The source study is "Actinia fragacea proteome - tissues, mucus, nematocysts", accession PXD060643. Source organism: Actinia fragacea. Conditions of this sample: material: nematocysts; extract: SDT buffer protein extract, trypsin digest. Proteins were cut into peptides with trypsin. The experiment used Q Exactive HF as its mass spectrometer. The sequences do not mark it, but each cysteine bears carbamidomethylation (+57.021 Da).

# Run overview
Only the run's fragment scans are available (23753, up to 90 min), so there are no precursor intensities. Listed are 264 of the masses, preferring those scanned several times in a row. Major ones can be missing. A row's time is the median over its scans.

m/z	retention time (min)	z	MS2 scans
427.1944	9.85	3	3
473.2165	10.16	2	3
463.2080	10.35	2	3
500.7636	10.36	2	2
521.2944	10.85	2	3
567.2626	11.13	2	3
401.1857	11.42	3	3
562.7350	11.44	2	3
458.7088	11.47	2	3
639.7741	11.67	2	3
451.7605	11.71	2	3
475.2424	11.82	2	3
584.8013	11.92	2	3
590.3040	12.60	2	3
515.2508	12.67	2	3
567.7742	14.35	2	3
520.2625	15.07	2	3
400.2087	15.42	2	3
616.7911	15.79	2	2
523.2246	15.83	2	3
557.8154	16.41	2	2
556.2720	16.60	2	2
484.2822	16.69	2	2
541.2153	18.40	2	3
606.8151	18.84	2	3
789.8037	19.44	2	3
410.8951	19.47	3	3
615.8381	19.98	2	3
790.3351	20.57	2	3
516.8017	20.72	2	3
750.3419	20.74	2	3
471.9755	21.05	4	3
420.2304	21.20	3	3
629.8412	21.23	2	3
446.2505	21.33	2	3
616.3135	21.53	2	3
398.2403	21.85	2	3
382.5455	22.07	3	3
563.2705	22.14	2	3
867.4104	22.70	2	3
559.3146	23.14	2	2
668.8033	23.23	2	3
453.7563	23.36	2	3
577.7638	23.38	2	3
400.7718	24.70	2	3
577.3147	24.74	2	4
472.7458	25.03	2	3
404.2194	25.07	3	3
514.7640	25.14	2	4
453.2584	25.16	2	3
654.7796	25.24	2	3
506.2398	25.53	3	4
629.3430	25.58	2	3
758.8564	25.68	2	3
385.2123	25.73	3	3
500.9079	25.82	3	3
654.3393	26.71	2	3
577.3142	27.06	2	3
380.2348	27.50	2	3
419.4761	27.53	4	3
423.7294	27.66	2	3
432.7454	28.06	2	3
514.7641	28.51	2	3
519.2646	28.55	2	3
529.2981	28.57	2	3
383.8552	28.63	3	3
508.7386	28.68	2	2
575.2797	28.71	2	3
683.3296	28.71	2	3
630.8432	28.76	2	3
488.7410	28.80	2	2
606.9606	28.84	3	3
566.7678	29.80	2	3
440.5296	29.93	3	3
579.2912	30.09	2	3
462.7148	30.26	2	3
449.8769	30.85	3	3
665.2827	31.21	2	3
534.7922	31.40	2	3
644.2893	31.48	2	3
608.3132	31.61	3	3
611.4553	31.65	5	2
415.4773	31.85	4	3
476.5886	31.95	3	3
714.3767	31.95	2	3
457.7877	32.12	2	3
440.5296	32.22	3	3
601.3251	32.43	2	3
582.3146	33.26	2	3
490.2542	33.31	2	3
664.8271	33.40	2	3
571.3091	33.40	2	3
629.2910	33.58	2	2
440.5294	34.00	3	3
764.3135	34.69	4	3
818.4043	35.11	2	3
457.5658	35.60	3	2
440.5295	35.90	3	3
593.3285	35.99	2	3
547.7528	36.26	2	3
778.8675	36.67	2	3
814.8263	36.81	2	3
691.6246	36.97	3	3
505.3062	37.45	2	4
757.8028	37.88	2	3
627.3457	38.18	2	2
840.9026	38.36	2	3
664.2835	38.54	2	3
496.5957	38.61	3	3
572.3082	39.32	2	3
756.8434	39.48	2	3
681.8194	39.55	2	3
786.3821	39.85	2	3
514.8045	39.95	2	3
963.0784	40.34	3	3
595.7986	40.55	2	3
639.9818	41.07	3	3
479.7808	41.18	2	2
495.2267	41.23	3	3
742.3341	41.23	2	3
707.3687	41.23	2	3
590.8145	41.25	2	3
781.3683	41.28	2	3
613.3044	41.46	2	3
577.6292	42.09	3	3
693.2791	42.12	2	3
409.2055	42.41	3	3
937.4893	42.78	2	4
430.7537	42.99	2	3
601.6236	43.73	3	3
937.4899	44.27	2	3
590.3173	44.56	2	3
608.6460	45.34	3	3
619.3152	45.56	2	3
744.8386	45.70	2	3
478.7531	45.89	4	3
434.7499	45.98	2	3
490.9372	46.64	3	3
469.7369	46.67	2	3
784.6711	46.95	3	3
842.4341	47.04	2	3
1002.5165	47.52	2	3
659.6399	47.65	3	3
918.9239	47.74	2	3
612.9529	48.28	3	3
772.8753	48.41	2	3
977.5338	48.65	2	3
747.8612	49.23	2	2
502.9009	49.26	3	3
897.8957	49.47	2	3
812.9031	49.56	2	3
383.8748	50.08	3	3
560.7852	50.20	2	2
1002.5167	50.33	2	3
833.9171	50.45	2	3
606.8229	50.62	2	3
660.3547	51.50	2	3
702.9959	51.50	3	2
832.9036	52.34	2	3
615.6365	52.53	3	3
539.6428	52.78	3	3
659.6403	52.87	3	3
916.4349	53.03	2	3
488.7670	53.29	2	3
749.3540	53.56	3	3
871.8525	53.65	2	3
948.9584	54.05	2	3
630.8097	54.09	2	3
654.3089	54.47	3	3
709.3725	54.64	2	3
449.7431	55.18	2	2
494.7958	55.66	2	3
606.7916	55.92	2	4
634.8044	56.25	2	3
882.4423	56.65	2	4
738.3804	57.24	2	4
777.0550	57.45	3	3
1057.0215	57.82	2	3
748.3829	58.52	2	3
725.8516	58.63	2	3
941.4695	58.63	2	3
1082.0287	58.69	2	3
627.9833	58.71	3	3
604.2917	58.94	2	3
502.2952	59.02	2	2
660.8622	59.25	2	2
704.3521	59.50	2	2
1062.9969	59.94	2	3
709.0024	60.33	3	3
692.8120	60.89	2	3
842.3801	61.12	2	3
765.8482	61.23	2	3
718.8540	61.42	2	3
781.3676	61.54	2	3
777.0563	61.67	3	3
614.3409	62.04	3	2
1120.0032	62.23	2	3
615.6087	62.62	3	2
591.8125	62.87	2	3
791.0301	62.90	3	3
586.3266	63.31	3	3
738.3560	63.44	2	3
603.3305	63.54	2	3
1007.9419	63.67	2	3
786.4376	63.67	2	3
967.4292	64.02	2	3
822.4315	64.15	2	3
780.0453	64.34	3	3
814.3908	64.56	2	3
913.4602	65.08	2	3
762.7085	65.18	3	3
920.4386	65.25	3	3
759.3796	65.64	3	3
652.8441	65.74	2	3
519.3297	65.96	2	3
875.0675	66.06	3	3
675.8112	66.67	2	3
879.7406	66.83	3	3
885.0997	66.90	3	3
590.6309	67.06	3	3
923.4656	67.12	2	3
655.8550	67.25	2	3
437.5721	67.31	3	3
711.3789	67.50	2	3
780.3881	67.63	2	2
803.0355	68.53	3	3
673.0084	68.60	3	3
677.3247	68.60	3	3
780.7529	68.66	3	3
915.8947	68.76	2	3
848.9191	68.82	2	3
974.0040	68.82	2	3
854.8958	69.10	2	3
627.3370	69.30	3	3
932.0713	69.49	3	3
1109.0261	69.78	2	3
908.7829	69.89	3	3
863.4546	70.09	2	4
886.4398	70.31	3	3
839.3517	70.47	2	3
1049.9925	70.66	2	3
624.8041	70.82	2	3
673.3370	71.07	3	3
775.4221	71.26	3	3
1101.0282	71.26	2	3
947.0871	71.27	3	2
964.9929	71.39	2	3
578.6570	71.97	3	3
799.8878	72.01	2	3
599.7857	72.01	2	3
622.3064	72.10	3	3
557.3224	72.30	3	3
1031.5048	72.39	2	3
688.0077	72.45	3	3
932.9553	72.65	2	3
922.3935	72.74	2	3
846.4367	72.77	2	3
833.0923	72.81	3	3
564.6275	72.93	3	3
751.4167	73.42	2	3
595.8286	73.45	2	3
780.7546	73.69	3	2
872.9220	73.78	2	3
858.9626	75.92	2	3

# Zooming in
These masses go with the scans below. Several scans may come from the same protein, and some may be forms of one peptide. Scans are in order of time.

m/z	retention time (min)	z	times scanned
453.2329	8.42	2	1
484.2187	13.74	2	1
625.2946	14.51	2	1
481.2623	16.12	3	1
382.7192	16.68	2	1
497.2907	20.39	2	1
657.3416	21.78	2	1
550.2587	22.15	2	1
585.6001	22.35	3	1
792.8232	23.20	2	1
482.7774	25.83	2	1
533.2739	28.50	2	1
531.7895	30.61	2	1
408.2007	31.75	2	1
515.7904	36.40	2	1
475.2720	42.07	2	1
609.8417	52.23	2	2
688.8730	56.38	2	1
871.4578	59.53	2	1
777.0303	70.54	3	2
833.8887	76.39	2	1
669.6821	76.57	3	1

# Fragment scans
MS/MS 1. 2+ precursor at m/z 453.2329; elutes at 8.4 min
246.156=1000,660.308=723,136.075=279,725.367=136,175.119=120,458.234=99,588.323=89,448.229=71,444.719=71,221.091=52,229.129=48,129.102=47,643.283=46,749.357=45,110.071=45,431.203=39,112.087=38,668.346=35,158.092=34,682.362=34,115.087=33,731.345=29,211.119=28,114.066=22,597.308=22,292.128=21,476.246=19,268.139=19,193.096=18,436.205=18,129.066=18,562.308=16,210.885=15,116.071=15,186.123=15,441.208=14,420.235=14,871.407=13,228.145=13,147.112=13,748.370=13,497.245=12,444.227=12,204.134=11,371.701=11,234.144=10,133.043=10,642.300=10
Ranking:
- YGARPDAR - almost certain
Source protein: Uncharacterized protein LOC116307005 (LOC116307005, A0A6P8J4T9, Actinia tenebrosa)
Assignments: 175.119 y1 +R, 246.156 y2 +A, 458.234 y4 +PD, 371.701 y7(2+) +GAR, 221.091 b2 +YG, 292.128 b3 +A, 448.229 b4 +R, 660.308 b6 +PD, 731.345 b7 +A, 158.092 y1-17, 228.145 y2-18, 229.129 y2-17, 441.208 y4-17, 597.308 y5-17, 668.346 y6-17, 725.367 y7-17, 431.203 b4-17, 642.300 b6-18, 643.283 b6-17, 193.096 a2, 420.235 a4, 444.227 p-18(2+), 444.719 p-17(2+), 129.066 internal GA, 112.087 imm R-17, 136.075 imm Y

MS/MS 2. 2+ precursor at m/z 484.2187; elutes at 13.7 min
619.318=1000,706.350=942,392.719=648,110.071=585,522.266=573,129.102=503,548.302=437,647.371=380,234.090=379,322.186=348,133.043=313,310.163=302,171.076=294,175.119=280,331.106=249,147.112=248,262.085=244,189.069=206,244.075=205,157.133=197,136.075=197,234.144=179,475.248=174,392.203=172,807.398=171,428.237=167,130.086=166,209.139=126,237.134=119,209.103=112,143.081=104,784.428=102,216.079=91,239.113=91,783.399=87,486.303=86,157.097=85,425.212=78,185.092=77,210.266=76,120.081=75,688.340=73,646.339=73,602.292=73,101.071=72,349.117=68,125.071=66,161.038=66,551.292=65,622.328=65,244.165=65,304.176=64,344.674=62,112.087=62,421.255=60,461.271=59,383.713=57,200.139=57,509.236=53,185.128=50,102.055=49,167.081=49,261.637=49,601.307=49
Ranking:
- CTSPPYSR - almost certain
Source protein: Uncharacterized protein LOC116307005 (LOC116307005, A0A6P8J4T9, Actinia tenebrosa)
Assignments: 175.119 y1 +R, 425.212 y3 +YS, 522.266 y4 +P, 261.637 y4(2+), 619.318 y5 +P, 310.163 y5(2+), 706.350 y6 +S, 807.398 y7 +T, 262.085 b2 +CT, 349.117 b3 +S, 601.307 y5-18, 602.292 y5-17, 688.340 y6-18, 344.674 y6-18(2+), 244.075 b2-18, 331.106 b3-18, 133.043 a1, 234.090 a2, 157.097 internal SP-28, 167.081 internal SP-18, 185.092 internal SP, 112.087 imm R-17, 136.075 imm Y

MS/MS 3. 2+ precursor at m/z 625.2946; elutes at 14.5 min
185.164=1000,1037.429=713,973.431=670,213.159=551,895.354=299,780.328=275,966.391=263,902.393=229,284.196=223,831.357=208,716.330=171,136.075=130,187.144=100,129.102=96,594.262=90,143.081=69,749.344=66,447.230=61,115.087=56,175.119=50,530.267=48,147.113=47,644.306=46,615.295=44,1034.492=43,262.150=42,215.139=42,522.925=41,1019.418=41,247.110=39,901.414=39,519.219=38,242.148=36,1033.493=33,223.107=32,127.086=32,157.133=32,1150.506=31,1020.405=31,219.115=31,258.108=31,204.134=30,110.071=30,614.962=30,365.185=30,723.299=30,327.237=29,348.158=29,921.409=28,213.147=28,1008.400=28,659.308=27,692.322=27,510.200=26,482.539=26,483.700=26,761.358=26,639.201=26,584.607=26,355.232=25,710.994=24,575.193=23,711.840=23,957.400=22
Ranking:
- VIAADGEM[+15.9949]NASR - almost certain
Source protein: Mechanosensory protein 2-like (LOC116304173, A0A6P8IU55, Actinia tenebrosa)
Assignments: 175.119 y1 +R, 262.150 y2 +S, 447.230 y4 +NA, 594.262 y5 +M[+15.9949], 723.299 y6 +E, 780.328 y7 +G, 895.354 y8 +D, 966.391 y9 +A, 483.700 y9(2+), 1037.429 y10 +A, 519.219 y10(2+), 1150.506 y11 +I, 213.159 b2 +VI, 284.196 b3 +A, 355.232 b4 +A, 530.267 y5-64, 659.308 y6-64, 716.330 y7-64, 831.357 y8-64, 902.393 y9-64, 973.431 y10-64, 1019.418 y10-18, 1020.405 y10-17, 185.164 a2, 327.237 a4, 115.087 internal AA-28, 143.081 internal AA, 258.108 internal AAD

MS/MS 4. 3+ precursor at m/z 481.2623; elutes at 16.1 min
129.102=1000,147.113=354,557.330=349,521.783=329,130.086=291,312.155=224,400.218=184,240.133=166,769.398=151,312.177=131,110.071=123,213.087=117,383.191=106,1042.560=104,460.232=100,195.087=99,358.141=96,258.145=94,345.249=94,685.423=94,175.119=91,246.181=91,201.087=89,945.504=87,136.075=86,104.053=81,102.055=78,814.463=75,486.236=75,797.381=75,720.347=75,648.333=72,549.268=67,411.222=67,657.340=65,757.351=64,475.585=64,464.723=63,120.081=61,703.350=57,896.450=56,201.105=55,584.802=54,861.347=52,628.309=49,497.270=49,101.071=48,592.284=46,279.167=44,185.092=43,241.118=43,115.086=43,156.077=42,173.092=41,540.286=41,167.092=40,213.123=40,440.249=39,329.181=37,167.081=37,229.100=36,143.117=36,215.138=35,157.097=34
Ranking:
- KEAAPMEKPDVVK - almost certain
Source protein: 40S ribosomal protein S15 (LOC116302213, A0A6P8IK54, Actinia tenebrosa)
Assignments: 147.113 y1 +K, 246.181 y2 +V, 345.249 y3 +V, 557.330 y5 +PD, 279.167 y5(2+), 685.423 y6 +K, 814.463 y7 +E, 945.504 y8 +M, 1042.560 y9 +P, 521.783 y9(2+), 657.340 y12(2+) +EAA, 258.145 b2 +KE, 329.181 b3 +A, 400.218 b4 +A, 497.270 b5 +P, 628.309 b6 +M, 757.351 b7 +E, 549.268 b10(2+) +KPD, 648.333 b12(2+) +VV, 129.102 y1-18, 130.086 y1-17, 240.133 b2-18, 241.118 b2-17, 312.155 b3-17, 383.191 b4-17, 475.585 p-17(3+), 173.092 internal EA-28, 185.092 internal PD-28, 201.087 internal EA, 201.105 internal PM-28, 213.087 internal PD, 229.100 internal PM, 358.141 internal PME, 411.222 internal PDVV, 440.249 internal KPDV, 486.236 internal PMEK, 102.055 imm E, 104.053 imm M

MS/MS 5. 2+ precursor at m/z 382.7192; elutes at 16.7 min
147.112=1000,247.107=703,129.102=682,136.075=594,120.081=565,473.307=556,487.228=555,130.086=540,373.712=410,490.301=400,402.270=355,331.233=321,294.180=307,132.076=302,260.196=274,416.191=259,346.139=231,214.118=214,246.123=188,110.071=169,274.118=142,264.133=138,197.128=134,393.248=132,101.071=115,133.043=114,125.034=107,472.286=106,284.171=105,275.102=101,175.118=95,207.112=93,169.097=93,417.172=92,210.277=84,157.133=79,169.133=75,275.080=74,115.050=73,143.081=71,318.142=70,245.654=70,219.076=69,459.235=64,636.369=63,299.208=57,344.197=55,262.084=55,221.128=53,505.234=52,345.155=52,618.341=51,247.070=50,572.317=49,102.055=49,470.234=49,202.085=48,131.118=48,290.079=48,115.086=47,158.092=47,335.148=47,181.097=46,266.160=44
Ranking:
- QYAAALK - almost certain
Source protein: Uncharacterized protein LOC116307005 (LOC116307005, A0A6P8J4T9, Actinia tenebrosa)
Assignments: 147.112 y1 +K, 260.196 y2 +L, 331.233 y3 +A, 402.270 y4 +A, 473.307 y5 +A, 636.369 y6 +Y, 505.234 b5, 129.102 y1-18, 130.086 y1-17, 274.118 b2-18, 275.102 b2-17, 345.155 b3-18, 346.139 b3-17, 416.191 b4-18, 417.172 b4-17, 487.228 b5-18, 101.071 a1, 264.133 a2, 373.712 p-18(2+), 115.086 internal AA-28, 143.081 internal AA, 214.118 internal AAA, 136.075 imm Y

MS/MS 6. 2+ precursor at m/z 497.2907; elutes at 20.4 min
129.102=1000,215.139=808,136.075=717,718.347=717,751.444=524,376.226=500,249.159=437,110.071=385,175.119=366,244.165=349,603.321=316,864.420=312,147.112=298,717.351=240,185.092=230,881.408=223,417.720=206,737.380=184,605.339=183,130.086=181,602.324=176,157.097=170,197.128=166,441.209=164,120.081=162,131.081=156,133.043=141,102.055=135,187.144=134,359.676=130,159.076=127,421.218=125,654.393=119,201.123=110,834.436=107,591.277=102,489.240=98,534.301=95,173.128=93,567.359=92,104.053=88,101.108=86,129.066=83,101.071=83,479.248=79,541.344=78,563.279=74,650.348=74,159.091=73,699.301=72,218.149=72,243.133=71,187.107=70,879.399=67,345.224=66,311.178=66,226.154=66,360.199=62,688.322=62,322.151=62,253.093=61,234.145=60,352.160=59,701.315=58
Ranking:
- EIPSHVLAK - almost certain
Source protein: Elongin-C (LOC116298834, A0A6P8IC78, Actinia tenebrosa)
Assignments: 147.112 y1 +K, 218.149 y2 +A, 567.359 y5 +HVL, 654.393 y6 +S, 751.444 y7 +P, 376.226 y7(2+), 243.133 b2 +EI, 129.102 y1-18, 130.086 y1-17, 201.123 y2-17, 102.055 a1, 215.139 a2, 322.151 internal PSH, 421.218 internal PSHV, 534.301 internal PSHVL, 605.339 internal PSHVLA, 101.108 imm K, 110.071 imm H

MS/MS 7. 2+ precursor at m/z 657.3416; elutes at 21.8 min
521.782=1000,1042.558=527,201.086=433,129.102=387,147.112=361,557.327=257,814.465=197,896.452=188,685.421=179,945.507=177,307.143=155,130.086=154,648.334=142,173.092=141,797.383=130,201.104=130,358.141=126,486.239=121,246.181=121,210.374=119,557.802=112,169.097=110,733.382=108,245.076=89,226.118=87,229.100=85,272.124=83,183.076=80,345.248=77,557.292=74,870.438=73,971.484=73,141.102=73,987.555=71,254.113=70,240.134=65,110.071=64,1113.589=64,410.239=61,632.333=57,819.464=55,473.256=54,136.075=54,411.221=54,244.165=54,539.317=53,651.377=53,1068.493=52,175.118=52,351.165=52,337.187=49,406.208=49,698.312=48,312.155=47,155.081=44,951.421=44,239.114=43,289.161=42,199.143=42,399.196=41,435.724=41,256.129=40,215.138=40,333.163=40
Against scan 4, this peptide measures about 128.10 Da lighter. The peaks in common include that scan's y2, y3, y5, y6, y7, y8, y9 and y9(2+). Moved by the same mass: scan 4's b3 to 201.086 (b2 here), b4 to 272.124 (b3 here).
Ranking:
- EAAPMEKPDVVK - almost certain
Source protein: 40S ribosomal protein S15 (LOC116302213, A0A6P8IK54, Actinia tenebrosa)
Assignments: 147.112 y1 +K, 246.181 y2 +V, 345.248 y3 +V, 557.327 y5 +PD, 685.421 y6 +K, 814.465 y7 +E, 945.507 y8 +M, 473.256 y8(2+), 1042.558 y9 +P, 521.782 y9(2+), 1113.589 y10 +A, 201.086 b2 +EA, 272.124 b3 +A, 1068.493 b10, 129.102 y1-18, 130.086 y1-17, 539.317 y5-18, 183.076 b2-18, 254.113 b3-18, 351.165 b4-18, 951.421 b9-18, 173.092 a2, 648.334 p-18(2+), 141.102 internal AP-28, 169.097 internal AP, 199.143 internal VV, 201.104 internal PM-28, 229.100 internal PM, 240.134 internal AAP, 312.155 internal PDV, 358.141 internal PME, 411.221 internal PDVV, 486.239 internal PMEK, 698.312 internal PMEKPD

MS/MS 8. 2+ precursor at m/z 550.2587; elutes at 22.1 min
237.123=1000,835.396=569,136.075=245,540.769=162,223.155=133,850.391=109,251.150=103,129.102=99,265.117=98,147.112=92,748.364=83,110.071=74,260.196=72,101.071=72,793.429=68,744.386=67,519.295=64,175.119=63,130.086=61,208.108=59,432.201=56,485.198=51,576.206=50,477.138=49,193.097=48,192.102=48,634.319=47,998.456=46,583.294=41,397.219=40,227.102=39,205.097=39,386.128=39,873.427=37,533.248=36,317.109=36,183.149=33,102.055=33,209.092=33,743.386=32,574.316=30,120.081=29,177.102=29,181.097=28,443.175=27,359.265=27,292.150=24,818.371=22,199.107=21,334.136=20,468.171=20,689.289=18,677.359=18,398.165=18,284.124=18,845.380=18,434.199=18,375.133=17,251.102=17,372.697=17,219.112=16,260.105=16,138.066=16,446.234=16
Ranking:
- TYSNDCVLK - almost certain
Source protein: Uncharacterized protein LOC116307005 (LOC116307005, A0A6P8J4T9, Actinia tenebrosa)
Assignments: 147.112 y1 +K, 260.196 y2 +L, 359.265 y3 +V, 519.295 y4 +C, 634.319 y5 +D, 748.364 y6 +N, 835.396 y7 +S, 998.456 y8 +Y, 265.117 b2 +TY, 129.102 y1-18, 130.086 y1-17, 818.371 y7-17, 334.136 b3-18, 237.123 a2, 251.102 internal YS, 260.105 internal CV, 317.109 internal SND, 375.133 internal DCV, 477.138 internal SNDC, 136.075 imm Y

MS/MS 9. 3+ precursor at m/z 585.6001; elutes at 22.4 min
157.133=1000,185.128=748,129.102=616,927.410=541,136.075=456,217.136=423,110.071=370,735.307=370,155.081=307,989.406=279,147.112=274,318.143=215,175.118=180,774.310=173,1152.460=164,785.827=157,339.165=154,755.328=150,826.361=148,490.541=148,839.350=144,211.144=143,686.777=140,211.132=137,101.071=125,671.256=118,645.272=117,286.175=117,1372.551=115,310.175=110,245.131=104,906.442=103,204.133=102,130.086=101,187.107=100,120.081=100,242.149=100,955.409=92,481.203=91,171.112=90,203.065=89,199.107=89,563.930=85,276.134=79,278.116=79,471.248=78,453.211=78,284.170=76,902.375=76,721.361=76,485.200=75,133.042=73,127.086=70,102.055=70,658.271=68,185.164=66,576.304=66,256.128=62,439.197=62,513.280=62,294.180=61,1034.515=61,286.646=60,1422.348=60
Ranking:
- AITPGYYSQECNSHK - almost certain
Source protein: Dickkopf-related protein 3-like (LOC116298078, A0A6P8I128, Actinia tenebrosa)
Assignments: 147.112 y1 +K, 284.170 y2 +H, 645.272 y5 +CNS, 774.310 y6 +E, 902.375 y7 +Q, 989.406 y8 +S, 1152.460 y9 +Y, 658.271 y10(2+) +Y, 1372.551 y11 +G, 686.777 y11(2+), 735.307 y12(2+) +P, 490.541 y12(3+), 785.827 y13(2+) +T, 185.128 b2 +AI, 286.175 b3 +T, 129.102 y1-18, 130.086 y1-17, 157.133 a2, 127.086 internal PG-28, 155.081 internal PG, 171.112 internal TP-28, 199.107 internal TP, 256.128 internal TPG, 318.143 internal PGY, 481.203 internal PGYY, 101.071 imm Q, 102.055 imm E, 110.071 imm H, 133.042 imm C(cam), 136.075 imm Y

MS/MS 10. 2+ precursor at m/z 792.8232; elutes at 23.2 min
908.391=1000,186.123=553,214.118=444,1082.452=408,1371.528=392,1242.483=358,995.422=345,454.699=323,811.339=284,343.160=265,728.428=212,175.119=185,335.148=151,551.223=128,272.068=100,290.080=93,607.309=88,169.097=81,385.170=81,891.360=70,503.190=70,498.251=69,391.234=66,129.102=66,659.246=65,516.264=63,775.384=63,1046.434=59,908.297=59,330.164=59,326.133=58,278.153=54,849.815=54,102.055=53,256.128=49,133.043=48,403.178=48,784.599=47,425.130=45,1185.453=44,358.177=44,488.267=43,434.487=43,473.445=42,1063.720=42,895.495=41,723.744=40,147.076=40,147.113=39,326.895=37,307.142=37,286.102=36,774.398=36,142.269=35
Ranking:
- NVECSSPPYSECR - almost certain
Source protein: Uncharacterized protein LOC116307005 (LOC116307005, A0A6P8J4T9, Actinia tenebrosa)
Assignments: 175.119 y1 +R, 335.148 y2 +C, 551.223 y4 +SE, 811.339 y6 +PY, 908.391 y7 +P, 454.699 y7(2+), 995.422 y8 +S, 1082.452 y9 +S, 1242.483 y10 +C, 1371.528 y11 +E, 214.118 b2 +NV, 343.160 b3 +E, 503.190 b4 +C, 891.360 y7-17, 326.133 b3-17, 659.246 b6-18, 186.123 a2, 272.068 internal EC-18, 290.080 internal EC, 358.177 internal PPY, 102.055 imm E, 133.043 imm C(cam)

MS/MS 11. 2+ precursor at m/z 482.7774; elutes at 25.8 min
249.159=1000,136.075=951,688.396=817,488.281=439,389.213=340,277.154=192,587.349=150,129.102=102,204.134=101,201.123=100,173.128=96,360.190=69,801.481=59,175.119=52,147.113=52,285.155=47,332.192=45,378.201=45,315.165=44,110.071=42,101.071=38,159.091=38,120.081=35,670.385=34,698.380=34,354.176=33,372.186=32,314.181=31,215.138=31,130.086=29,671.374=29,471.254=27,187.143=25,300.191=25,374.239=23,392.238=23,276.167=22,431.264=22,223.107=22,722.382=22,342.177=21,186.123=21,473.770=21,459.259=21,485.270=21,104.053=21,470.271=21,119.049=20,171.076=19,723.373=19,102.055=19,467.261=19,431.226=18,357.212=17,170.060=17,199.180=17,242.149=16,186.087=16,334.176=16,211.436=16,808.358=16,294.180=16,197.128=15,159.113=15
Ranking:
- YITVVGQGK - almost certain
Source protein: Uncharacterized protein LOC116307005 (LOC116307005, A0A6P8J4T9, Actinia tenebrosa)
Assignments: 147.113 y1 +K, 204.134 y2 +G, 332.192 y3 +Q, 389.213 y4 +G, 488.281 y5 +V, 587.349 y6 +V, 294.180 y6(2+), 688.396 y7 +T, 801.481 y8 +I, 277.154 b2 +YI, 378.201 b3 +T, 129.102 y1-18, 130.086 y1-17, 186.123 y2-18, 314.181 y3-18, 315.165 y3-17, 372.186 y4-17, 471.254 y5-17, 670.385 y7-18, 671.374 y7-17, 392.238 y8-18(2+), 360.190 b3-18, 459.259 b4-18, 249.159 a2, 473.770 p-18(2+), 173.128 internal TV-28, 186.087 internal GQ, 187.143 internal IT-28, 197.128 internal IT-18, 201.123 internal TV, 215.138 internal IT, 285.155 internal VGQ, 300.191 internal TVV, 342.177 internal VGQG, 357.212 internal TVVG, 101.071 imm Q, 136.075 imm Y

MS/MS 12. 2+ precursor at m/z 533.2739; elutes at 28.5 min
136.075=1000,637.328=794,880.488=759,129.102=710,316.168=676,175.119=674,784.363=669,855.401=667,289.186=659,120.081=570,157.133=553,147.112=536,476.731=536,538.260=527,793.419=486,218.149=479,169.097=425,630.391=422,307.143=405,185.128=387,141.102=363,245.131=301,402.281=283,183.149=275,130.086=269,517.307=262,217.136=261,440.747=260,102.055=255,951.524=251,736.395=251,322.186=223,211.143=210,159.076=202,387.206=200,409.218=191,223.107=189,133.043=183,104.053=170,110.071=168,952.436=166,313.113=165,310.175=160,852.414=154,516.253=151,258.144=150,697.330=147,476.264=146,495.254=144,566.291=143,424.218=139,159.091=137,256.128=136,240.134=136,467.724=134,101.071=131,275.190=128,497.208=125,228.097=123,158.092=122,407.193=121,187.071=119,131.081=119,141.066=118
Ranking:
- LPASMAANYK - almost certain
Source protein: KH domain-containing, RNA-binding, signal transduction-associated protein 2-like isoform X1 (LOC116292631, A0A6P8HJ11, Actinia tenebrosa)
Assignments: 147.112 y1 +K, 310.175 y2 +Y, 424.218 y3 +N, 495.254 y4 +A, 566.291 y5 +A, 697.330 y6 +M, 784.363 y7 +S, 855.401 y8 +A, 476.731 y9(2+) +P, 211.143 b2 +LP, 129.102 y1-18, 130.086 y1-17, 407.193 y3-17, 467.724 y9-18(2+), 183.149 a2, 256.128 internal PAS, 104.053 imm M, 136.075 imm Y
Looks chimeric with: DGTGVVEYAR (2+), giving 175.119 y1, 409.218 y3, 538.260 y4, 637.328 y5, 736.395 y6, 793.419 y7

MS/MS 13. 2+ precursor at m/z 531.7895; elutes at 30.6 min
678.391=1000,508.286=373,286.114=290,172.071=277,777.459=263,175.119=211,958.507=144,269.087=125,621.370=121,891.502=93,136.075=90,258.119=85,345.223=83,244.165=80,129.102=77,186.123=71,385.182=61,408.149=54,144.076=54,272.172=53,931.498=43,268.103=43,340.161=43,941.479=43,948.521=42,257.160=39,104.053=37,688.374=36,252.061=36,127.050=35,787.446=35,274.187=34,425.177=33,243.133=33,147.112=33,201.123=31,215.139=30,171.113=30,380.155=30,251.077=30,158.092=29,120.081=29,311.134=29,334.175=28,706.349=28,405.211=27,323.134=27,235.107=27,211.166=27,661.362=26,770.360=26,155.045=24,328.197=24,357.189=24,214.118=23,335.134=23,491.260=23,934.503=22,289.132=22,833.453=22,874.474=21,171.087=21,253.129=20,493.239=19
Ranking:
- NGNVGIYAVR - almost certain
Source protein: Uncharacterized protein LOC116307005 (LOC116307005, A0A6P8J4T9, Actinia tenebrosa)
Assignments: 175.119 y1 +R, 274.187 y2 +V, 345.223 y3 +A, 508.286 y4 +Y, 621.370 y5 +I, 678.391 y6 +G, 777.459 y7 +V, 891.502 y8 +N, 948.521 y9 +G, 172.071 b2 +NG, 286.114 b3 +N, 385.182 b4 +V, 158.092 y1-17, 257.160 y2-17, 328.197 y3-17, 491.260 y4-17, 661.362 y6-17, 874.474 y8-17, 931.498 y9-17, 155.045 b2-17, 268.103 b3-18, 269.087 b3-17, 425.177 b5-17, 144.076 a2, 258.119 a3, 357.189 a4, 171.113 internal GI, 186.123 internal NV-28, 214.118 internal NV, 235.107 internal YA, 334.175 internal GIY, 405.211 internal GIYA, 136.075 imm Y

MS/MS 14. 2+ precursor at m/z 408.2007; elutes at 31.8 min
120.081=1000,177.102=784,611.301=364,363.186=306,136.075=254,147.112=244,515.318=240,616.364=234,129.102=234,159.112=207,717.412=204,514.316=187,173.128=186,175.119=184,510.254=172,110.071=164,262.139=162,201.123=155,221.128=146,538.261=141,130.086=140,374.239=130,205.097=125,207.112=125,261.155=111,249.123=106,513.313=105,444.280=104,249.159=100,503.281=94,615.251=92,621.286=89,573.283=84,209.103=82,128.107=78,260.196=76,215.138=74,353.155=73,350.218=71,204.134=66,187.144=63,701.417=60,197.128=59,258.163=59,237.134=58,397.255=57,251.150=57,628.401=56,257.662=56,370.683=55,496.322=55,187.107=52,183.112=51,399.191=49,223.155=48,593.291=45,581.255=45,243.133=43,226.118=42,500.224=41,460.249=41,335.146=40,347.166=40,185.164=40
Ranking:
- GFTFTDK - almost certain
Source protein: Uncharacterized protein LOC116307005 (LOC116307005, A0A6P8J4T9, Actinia tenebrosa)
Assignments: 147.112 y1 +K, 262.139 y2 +D, 363.186 y3 +T, 510.254 y4 +F, 611.301 y5 +T, 205.097 b2 +GF, 129.102 y1-18, 130.086 y1-17, 593.291 y5-18, 370.683 y6-18(2+), 177.102 a2, 399.191 p-18(2+), 120.081 imm F

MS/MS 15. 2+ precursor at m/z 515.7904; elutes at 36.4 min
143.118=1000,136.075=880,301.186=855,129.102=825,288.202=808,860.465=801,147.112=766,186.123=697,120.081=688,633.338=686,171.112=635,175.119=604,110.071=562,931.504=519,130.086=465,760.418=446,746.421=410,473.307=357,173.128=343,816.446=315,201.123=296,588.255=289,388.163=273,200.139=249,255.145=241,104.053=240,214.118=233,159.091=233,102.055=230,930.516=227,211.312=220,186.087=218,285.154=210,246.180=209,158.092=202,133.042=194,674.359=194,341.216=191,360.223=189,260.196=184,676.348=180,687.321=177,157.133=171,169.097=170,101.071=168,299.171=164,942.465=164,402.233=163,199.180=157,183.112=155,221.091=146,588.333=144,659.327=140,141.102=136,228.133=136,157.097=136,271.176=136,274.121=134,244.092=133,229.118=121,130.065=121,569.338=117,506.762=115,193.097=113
Ranking:
- VANLCINVK - almost certain
Source protein: Alkylglycerone-phosphate synthase (LOC116294965, A0A6P8I0W7, Actinia tenebrosa)
Assignments: 147.112 y1 +K, 246.180 y2 +V, 360.223 y3 +N, 473.307 y4 +I, 633.338 y5 +C, 746.421 y6 +L, 860.465 y7 +N, 931.504 y8 +A, 171.112 b2 +VA, 285.154 b3 +N, 129.102 y1-18, 130.086 y1-17, 143.118 a2, 299.171 internal ANL, 388.163 internal NLC, 133.042 imm C(cam)

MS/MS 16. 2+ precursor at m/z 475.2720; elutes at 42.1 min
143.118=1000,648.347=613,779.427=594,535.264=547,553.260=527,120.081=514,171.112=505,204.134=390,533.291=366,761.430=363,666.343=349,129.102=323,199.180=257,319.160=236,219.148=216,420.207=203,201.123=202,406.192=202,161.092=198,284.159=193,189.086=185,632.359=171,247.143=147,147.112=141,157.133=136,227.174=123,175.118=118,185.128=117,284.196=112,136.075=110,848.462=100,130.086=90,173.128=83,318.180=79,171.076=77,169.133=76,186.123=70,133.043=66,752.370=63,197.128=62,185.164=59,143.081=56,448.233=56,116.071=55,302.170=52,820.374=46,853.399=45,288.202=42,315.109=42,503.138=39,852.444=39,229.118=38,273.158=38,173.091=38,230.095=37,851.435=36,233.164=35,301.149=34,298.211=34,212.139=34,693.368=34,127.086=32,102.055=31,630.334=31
Ranking:
- AVFVLTDGK - almost certain
Source protein: Uncharacterized protein LOC116307005 (LOC116307005, A0A6P8J4T9, Actinia tenebrosa)
Assignments: 147.112 y1 +K, 204.134 y2 +G, 319.160 y3 +D, 420.207 y4 +T, 533.291 y5 +L, 632.359 y6 +V, 779.427 y7 +F, 171.112 b2 +AV, 318.180 b3 +F, 129.102 y1-18, 130.086 y1-17, 186.123 y2-18, 301.149 y3-18, 143.118 a2, 219.148 internal VF-28, 247.143 internal VF, 120.081 imm F

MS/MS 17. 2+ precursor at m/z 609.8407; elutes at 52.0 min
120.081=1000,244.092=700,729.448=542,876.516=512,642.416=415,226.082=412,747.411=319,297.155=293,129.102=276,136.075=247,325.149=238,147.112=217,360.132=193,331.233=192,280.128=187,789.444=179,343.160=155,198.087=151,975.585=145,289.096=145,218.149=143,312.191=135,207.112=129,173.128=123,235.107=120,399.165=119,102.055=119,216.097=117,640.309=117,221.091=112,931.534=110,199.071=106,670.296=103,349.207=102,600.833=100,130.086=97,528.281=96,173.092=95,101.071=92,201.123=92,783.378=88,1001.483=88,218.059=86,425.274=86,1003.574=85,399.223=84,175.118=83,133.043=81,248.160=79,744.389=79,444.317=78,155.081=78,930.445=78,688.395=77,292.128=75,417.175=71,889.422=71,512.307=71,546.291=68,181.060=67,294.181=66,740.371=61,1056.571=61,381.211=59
Ranking:
- QSTLTEALSLR - highly likely
Source protein: Mucosa-associated lymphoid tissue lymphoma translocation protein 1 homolog (LOC116307520, A0A6P8J277, Actinia tenebrosa)
Assignments: 175.118 y1 +R, 688.395 y6, 789.444 y7 +T, 1003.574 y9 +TL, 216.097 b2 +QS, 198.087 b2-18, 199.071 b2-17, 101.071 a1, 600.833 p-18(2+), 102.055 imm E

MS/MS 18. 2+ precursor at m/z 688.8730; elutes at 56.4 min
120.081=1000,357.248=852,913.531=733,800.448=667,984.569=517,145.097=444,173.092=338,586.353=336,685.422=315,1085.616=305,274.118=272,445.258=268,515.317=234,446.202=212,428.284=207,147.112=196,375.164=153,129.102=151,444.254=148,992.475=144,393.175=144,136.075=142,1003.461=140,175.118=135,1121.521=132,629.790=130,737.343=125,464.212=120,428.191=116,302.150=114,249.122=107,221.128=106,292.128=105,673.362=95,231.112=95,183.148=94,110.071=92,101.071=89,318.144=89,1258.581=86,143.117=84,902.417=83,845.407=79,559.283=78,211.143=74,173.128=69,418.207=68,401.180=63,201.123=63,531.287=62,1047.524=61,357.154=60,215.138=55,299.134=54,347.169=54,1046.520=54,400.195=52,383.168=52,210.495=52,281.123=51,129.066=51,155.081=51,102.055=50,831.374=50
Ranking:
- GSFTALN[+0.9840]VASAPIK - almost certain
Source protein: Uncharacterized protein LOC116307005 (LOC116307005, A0A6P8J4T9, Actinia tenebrosa)
Assignments: 147.112 y1 +K, 357.248 y3 +PI, 428.284 y4 +A, 515.317 y5 +S, 586.353 y6 +A, 685.422 y7 +V, 800.448 y8 +N[+0.9840], 913.531 y9 +L, 984.569 y10 +A, 1085.616 y11 +T, 292.128 b3 +GSF, 393.175 b4 +T, 464.212 b5 +A, 129.102 y1-18, 274.118 b3-18, 375.164 b4-18, 446.202 b5-18, 559.283 b6-18, 845.407 b9-17, 1003.461 b11-17, 145.097 internal TA-28, 155.081 internal TA-18, 173.092 internal TA, 183.148 internal PI-28, 211.143 internal PI, 221.128 internal FT-28, 231.112 internal FT-18, 249.122 internal FT, 120.081 imm F

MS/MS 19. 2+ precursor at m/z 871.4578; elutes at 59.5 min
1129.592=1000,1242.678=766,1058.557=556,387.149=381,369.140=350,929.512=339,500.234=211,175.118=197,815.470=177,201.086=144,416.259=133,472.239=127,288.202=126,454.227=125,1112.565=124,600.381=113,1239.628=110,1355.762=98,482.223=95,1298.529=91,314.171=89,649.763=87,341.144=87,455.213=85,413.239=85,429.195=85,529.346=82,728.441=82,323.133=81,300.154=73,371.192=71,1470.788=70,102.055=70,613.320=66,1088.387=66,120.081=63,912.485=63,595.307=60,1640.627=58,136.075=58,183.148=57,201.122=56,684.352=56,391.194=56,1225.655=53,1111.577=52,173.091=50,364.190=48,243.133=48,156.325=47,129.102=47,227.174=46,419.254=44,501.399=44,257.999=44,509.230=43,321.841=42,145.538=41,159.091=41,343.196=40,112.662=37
Ranking:
- EAADIIAENSQALQLR - more likely than not
- EAADILAENSQALQLR - less likely
I/L variants: identical fragment masses.
Source protein: a variant or close relative of Mechanosensory protein 2-like (LOC116304173, A0A6P8IU55, Actinia tenebrosa)
Assignments, taking the likeliest candidate: 175.118 y1 +R, 288.202 y2 +L, 416.259 y3 +Q, 529.346 y4 +L, 600.381 y5 +A, 728.441 y6 +Q, 815.470 y7 +S, 929.512 y8 +N, 1058.557 y9 +E, 1129.592 y10 +A, 1242.678 y11 +I, 1355.762 y12 +I, 1470.788 y13 +D, 201.086 b2 +EA, 387.149 b4 +AD, 500.234 b5 +I, 613.320 b6 +I, 684.352 b7 +A, 912.485 y8-17, 1111.577 y10-18, 1112.565 y10-17, 1225.655 y11-17, 369.140 b4-18, 482.223 b5-18, 595.307 b6-18, 102.055 a1, 173.091 a2, 472.239 a5, 227.174 internal II, 300.154 internal ADI, 314.171 internal IAE, 371.192 internal AADI, 413.239 internal ADII

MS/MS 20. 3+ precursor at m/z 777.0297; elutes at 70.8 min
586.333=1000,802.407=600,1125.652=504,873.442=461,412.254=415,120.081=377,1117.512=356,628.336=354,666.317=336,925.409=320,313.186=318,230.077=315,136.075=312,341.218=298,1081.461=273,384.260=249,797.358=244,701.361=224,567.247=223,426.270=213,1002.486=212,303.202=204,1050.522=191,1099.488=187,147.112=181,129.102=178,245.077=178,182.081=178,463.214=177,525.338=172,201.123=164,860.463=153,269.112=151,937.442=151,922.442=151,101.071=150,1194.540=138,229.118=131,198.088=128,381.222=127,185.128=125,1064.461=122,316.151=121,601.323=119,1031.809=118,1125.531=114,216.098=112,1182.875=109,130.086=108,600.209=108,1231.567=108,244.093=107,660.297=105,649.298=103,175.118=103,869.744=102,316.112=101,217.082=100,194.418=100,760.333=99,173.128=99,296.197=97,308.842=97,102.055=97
Ranking:
- DNISHVMQSSLDEATDPWGVK - almost certain
Source protein: Mechanosensory protein 2-like (LOC116304173, A0A6P8IU55, Actinia tenebrosa)
Assignments: 147.112 y1 +K, 303.202 y3 +GV, 586.333 y5 +PW, 701.361 y6 +D, 802.407 y7 +T, 873.442 y8 +A, 1002.486 y9 +E, 1117.512 y10 +D, 230.077 b2 +DN, 567.247 b5 +ISH, 666.317 b6 +V, 797.358 b7 +M, 925.409 b8 +Q, 463.214 b8(2+), 1099.488 b10 +SS, 129.102 y1-18, 130.086 y1-17, 649.298 b6-17, 1081.461 b10-18, 173.128 internal IS-28, 198.088 internal QS-18, 201.123 internal IS, 216.098 internal QS, 217.082 internal TD, 229.118 internal LD, 245.077 internal DE, 316.112 internal DEA, 316.151 internal SLD, 101.071 imm Q, 102.055 imm E

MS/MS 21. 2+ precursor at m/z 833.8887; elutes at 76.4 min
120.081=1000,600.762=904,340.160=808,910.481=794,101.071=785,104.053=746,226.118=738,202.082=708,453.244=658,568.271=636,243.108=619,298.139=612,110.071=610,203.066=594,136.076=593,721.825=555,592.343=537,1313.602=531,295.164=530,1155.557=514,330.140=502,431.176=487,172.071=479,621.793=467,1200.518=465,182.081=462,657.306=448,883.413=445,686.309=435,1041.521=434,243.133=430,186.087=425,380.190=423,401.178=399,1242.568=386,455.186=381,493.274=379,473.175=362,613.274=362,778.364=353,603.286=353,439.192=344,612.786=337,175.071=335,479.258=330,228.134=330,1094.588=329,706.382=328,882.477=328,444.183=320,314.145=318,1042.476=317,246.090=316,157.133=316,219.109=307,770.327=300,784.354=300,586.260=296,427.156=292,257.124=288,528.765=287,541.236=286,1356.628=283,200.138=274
Ranking:
- DSIDPQNIFGNGNLY - highly likely
Source protein: Alkylglycerone-phosphate synthase (LOC116294965, A0A6P8I0W7, Actinia tenebrosa)
Assignments: 182.081 y1 +Y, 295.164 y2 +L, 784.354 y7, 203.066 b2 +DS, 431.176 b4 +ID, 770.327 b7 +PQN, 883.413 b8 +I, 298.139 b3-18, 175.071 a2, 101.071 imm Q, 120.081 imm F, 136.076 imm Y

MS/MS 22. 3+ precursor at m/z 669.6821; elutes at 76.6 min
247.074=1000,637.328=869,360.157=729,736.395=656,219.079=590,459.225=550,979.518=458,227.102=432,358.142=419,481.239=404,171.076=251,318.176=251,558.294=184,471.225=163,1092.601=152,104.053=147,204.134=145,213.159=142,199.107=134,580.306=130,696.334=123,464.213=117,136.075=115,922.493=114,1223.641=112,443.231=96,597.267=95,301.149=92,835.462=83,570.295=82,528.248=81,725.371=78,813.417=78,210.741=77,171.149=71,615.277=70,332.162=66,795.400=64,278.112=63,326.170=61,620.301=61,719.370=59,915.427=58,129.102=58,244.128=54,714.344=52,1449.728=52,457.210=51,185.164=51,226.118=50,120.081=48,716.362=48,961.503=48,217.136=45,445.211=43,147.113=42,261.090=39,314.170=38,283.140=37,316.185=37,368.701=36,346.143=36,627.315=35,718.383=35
Ranking:
- DMIVVPEMIGSVVGVYNGK - almost certain
Source protein: 40S ribosomal protein S15 (LOC116302213, A0A6P8IK54, Actinia tenebrosa)
Assignments: 147.113 y1 +K, 204.134 y2 +G, 318.176 y3 +N, 481.239 y4 +Y, 580.306 y5 +V, 637.328 y6 +G, 736.395 y7 +V, 368.701 y7(2+), 835.462 y8 +V, 922.493 y9 +S, 979.518 y10 +G, 1092.601 y11 +I, 1223.641 y12 +M, 1449.728 y14 +PE, 725.371 y14(2+), 247.074 b2 +DM, 360.157 b3 +I, 459.225 b4 +V, 558.294 b5 +V, 915.427 b8 +PEM, 129.102 y1-18, 301.149 y3-17, 464.213 y4-17, 620.301 y6-17, 719.370 y7-17, 961.503 y10-18, 716.362 y14-18(2+), 219.079 a2, 332.162 a3, 185.164 internal IV-28, 199.107 internal PE-28, 213.159 internal IV, 226.118 internal GSV-18, 227.102 internal PE, 244.128 internal GSV, 261.090 internal EM, 278.112 internal YN, 326.170 internal VPE, 358.142 internal PEM, 457.210 internal VPEM, 471.225 internal PEMI, 528.248 internal PEMIG, 615.277 internal PEMIGS, 104.053 imm M, 136.075 imm Y

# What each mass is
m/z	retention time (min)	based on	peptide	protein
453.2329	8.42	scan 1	YGARPDAR	Uncharacterized protein LOC116307005 (A0A6P8J4T9)
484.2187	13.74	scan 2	CTSPPYSR	Uncharacterized protein LOC116307005 (A0A6P8J4T9)
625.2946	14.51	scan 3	VIAADGEM[+15.9949]NASR	Mechanosensory protein 2-like (A0A6P8IU55)
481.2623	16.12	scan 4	KEAAPMEKPDVVK	40S ribosomal protein S15 (A0A6P8IK54)
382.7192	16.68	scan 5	QYAAALK	Uncharacterized protein LOC116307005 (A0A6P8J4T9)
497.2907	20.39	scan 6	EIPSHVLAK	Elongin-C (A0A6P8IC78)
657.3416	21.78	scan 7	EAAPMEKPDVVK	40S ribosomal protein S15 (A0A6P8IK54)
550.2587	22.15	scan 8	TYSNDCVLK	Uncharacterized protein LOC116307005 (A0A6P8J4T9)
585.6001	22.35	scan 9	AITPGYYSQECNSHK	Dickkopf-related protein 3-like (A0A6P8I128)
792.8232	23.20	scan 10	NVECSSPPYSECR	Uncharacterized protein LOC116307005 (A0A6P8J4T9)
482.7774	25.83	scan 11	YITVVGQGK	Uncharacterized protein LOC116307005 (A0A6P8J4T9)
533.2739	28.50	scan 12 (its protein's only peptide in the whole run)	LPASMAANYK	KH domain-containing, RNA-binding, signal transduction-associated protein 2-like isoform X1 (A0A6P8HJ11) (rests on one peptide)
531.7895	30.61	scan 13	NGNVGIYAVR	Uncharacterized protein LOC116307005 (A0A6P8J4T9)
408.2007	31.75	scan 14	GFTFTDK	Uncharacterized protein LOC116307005 (A0A6P8J4T9)
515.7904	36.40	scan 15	VANLCINVK	Alkylglycerone-phosphate synthase (A0A6P8I0W7)
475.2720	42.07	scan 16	AVFVLTDGK	Uncharacterized protein LOC116307005 (A0A6P8J4T9)
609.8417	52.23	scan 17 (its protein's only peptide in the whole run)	QSTLTEALSLR	Mucosa-associated lymphoid tissue lymphoma translocation protein 1 homolog (A0A6P8J277) (rests on one peptide)
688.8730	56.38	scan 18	GSFTALN[+0.9840]VASAPIK	Uncharacterized protein LOC116307005 (A0A6P8J4T9)
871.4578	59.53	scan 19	EAADIIAENSQALQLR (I or L uncertain)	a variant or close relative of Mechanosensory protein 2-like (A0A6P8IU55)
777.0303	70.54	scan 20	DNISHVMQSSLDEATDPWGVK	Mechanosensory protein 2-like (A0A6P8IU55)
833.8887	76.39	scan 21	DSIDPQNIFGNGNLY	Alkylglycerone-phosphate synthase (A0A6P8I0W7)
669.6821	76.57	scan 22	DMIVVPEMIGSVVGVYNGK	40S ribosomal protein S15 (A0A6P8IK54)

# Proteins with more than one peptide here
- Scans 1, 2, 5, 8, 10, 11, 13, 14, 16 and 18: 10 peptides of Uncharacterized protein LOC116307005 (LOC116307005, A0A6P8J4T9, Actinia tenebrosa). These scans cover residues 6203-6209, 6499-6507, 6513-6526, 6602-6614, 6642-6650, 6807-6814, 6862-6870, 6995-7001, 7451-7458 and 7486-7495 of its 7743 residues.
- Scans 3, 19 and 20: 3 peptides of Mechanosensory protein 2-like (LOC116304173, A0A6P8IU55, Actinia tenebrosa) or of its close relatives.
- Scans 4, 7 and 22: 3 peptides of 40S ribosomal protein S15 (LOC116302213, A0A6P8IK54, Actinia tenebrosa). These scans cover residues 67-79 and 84-102 of its 147 residues.
- Scans 15 and 21: 2 peptides of Alkylglycerone-phosphate synthase (LOC116294965, A0A6P8I0W7, Actinia tenebrosa). These scans cover residues 488-496 and 595-609 of its 609 residues.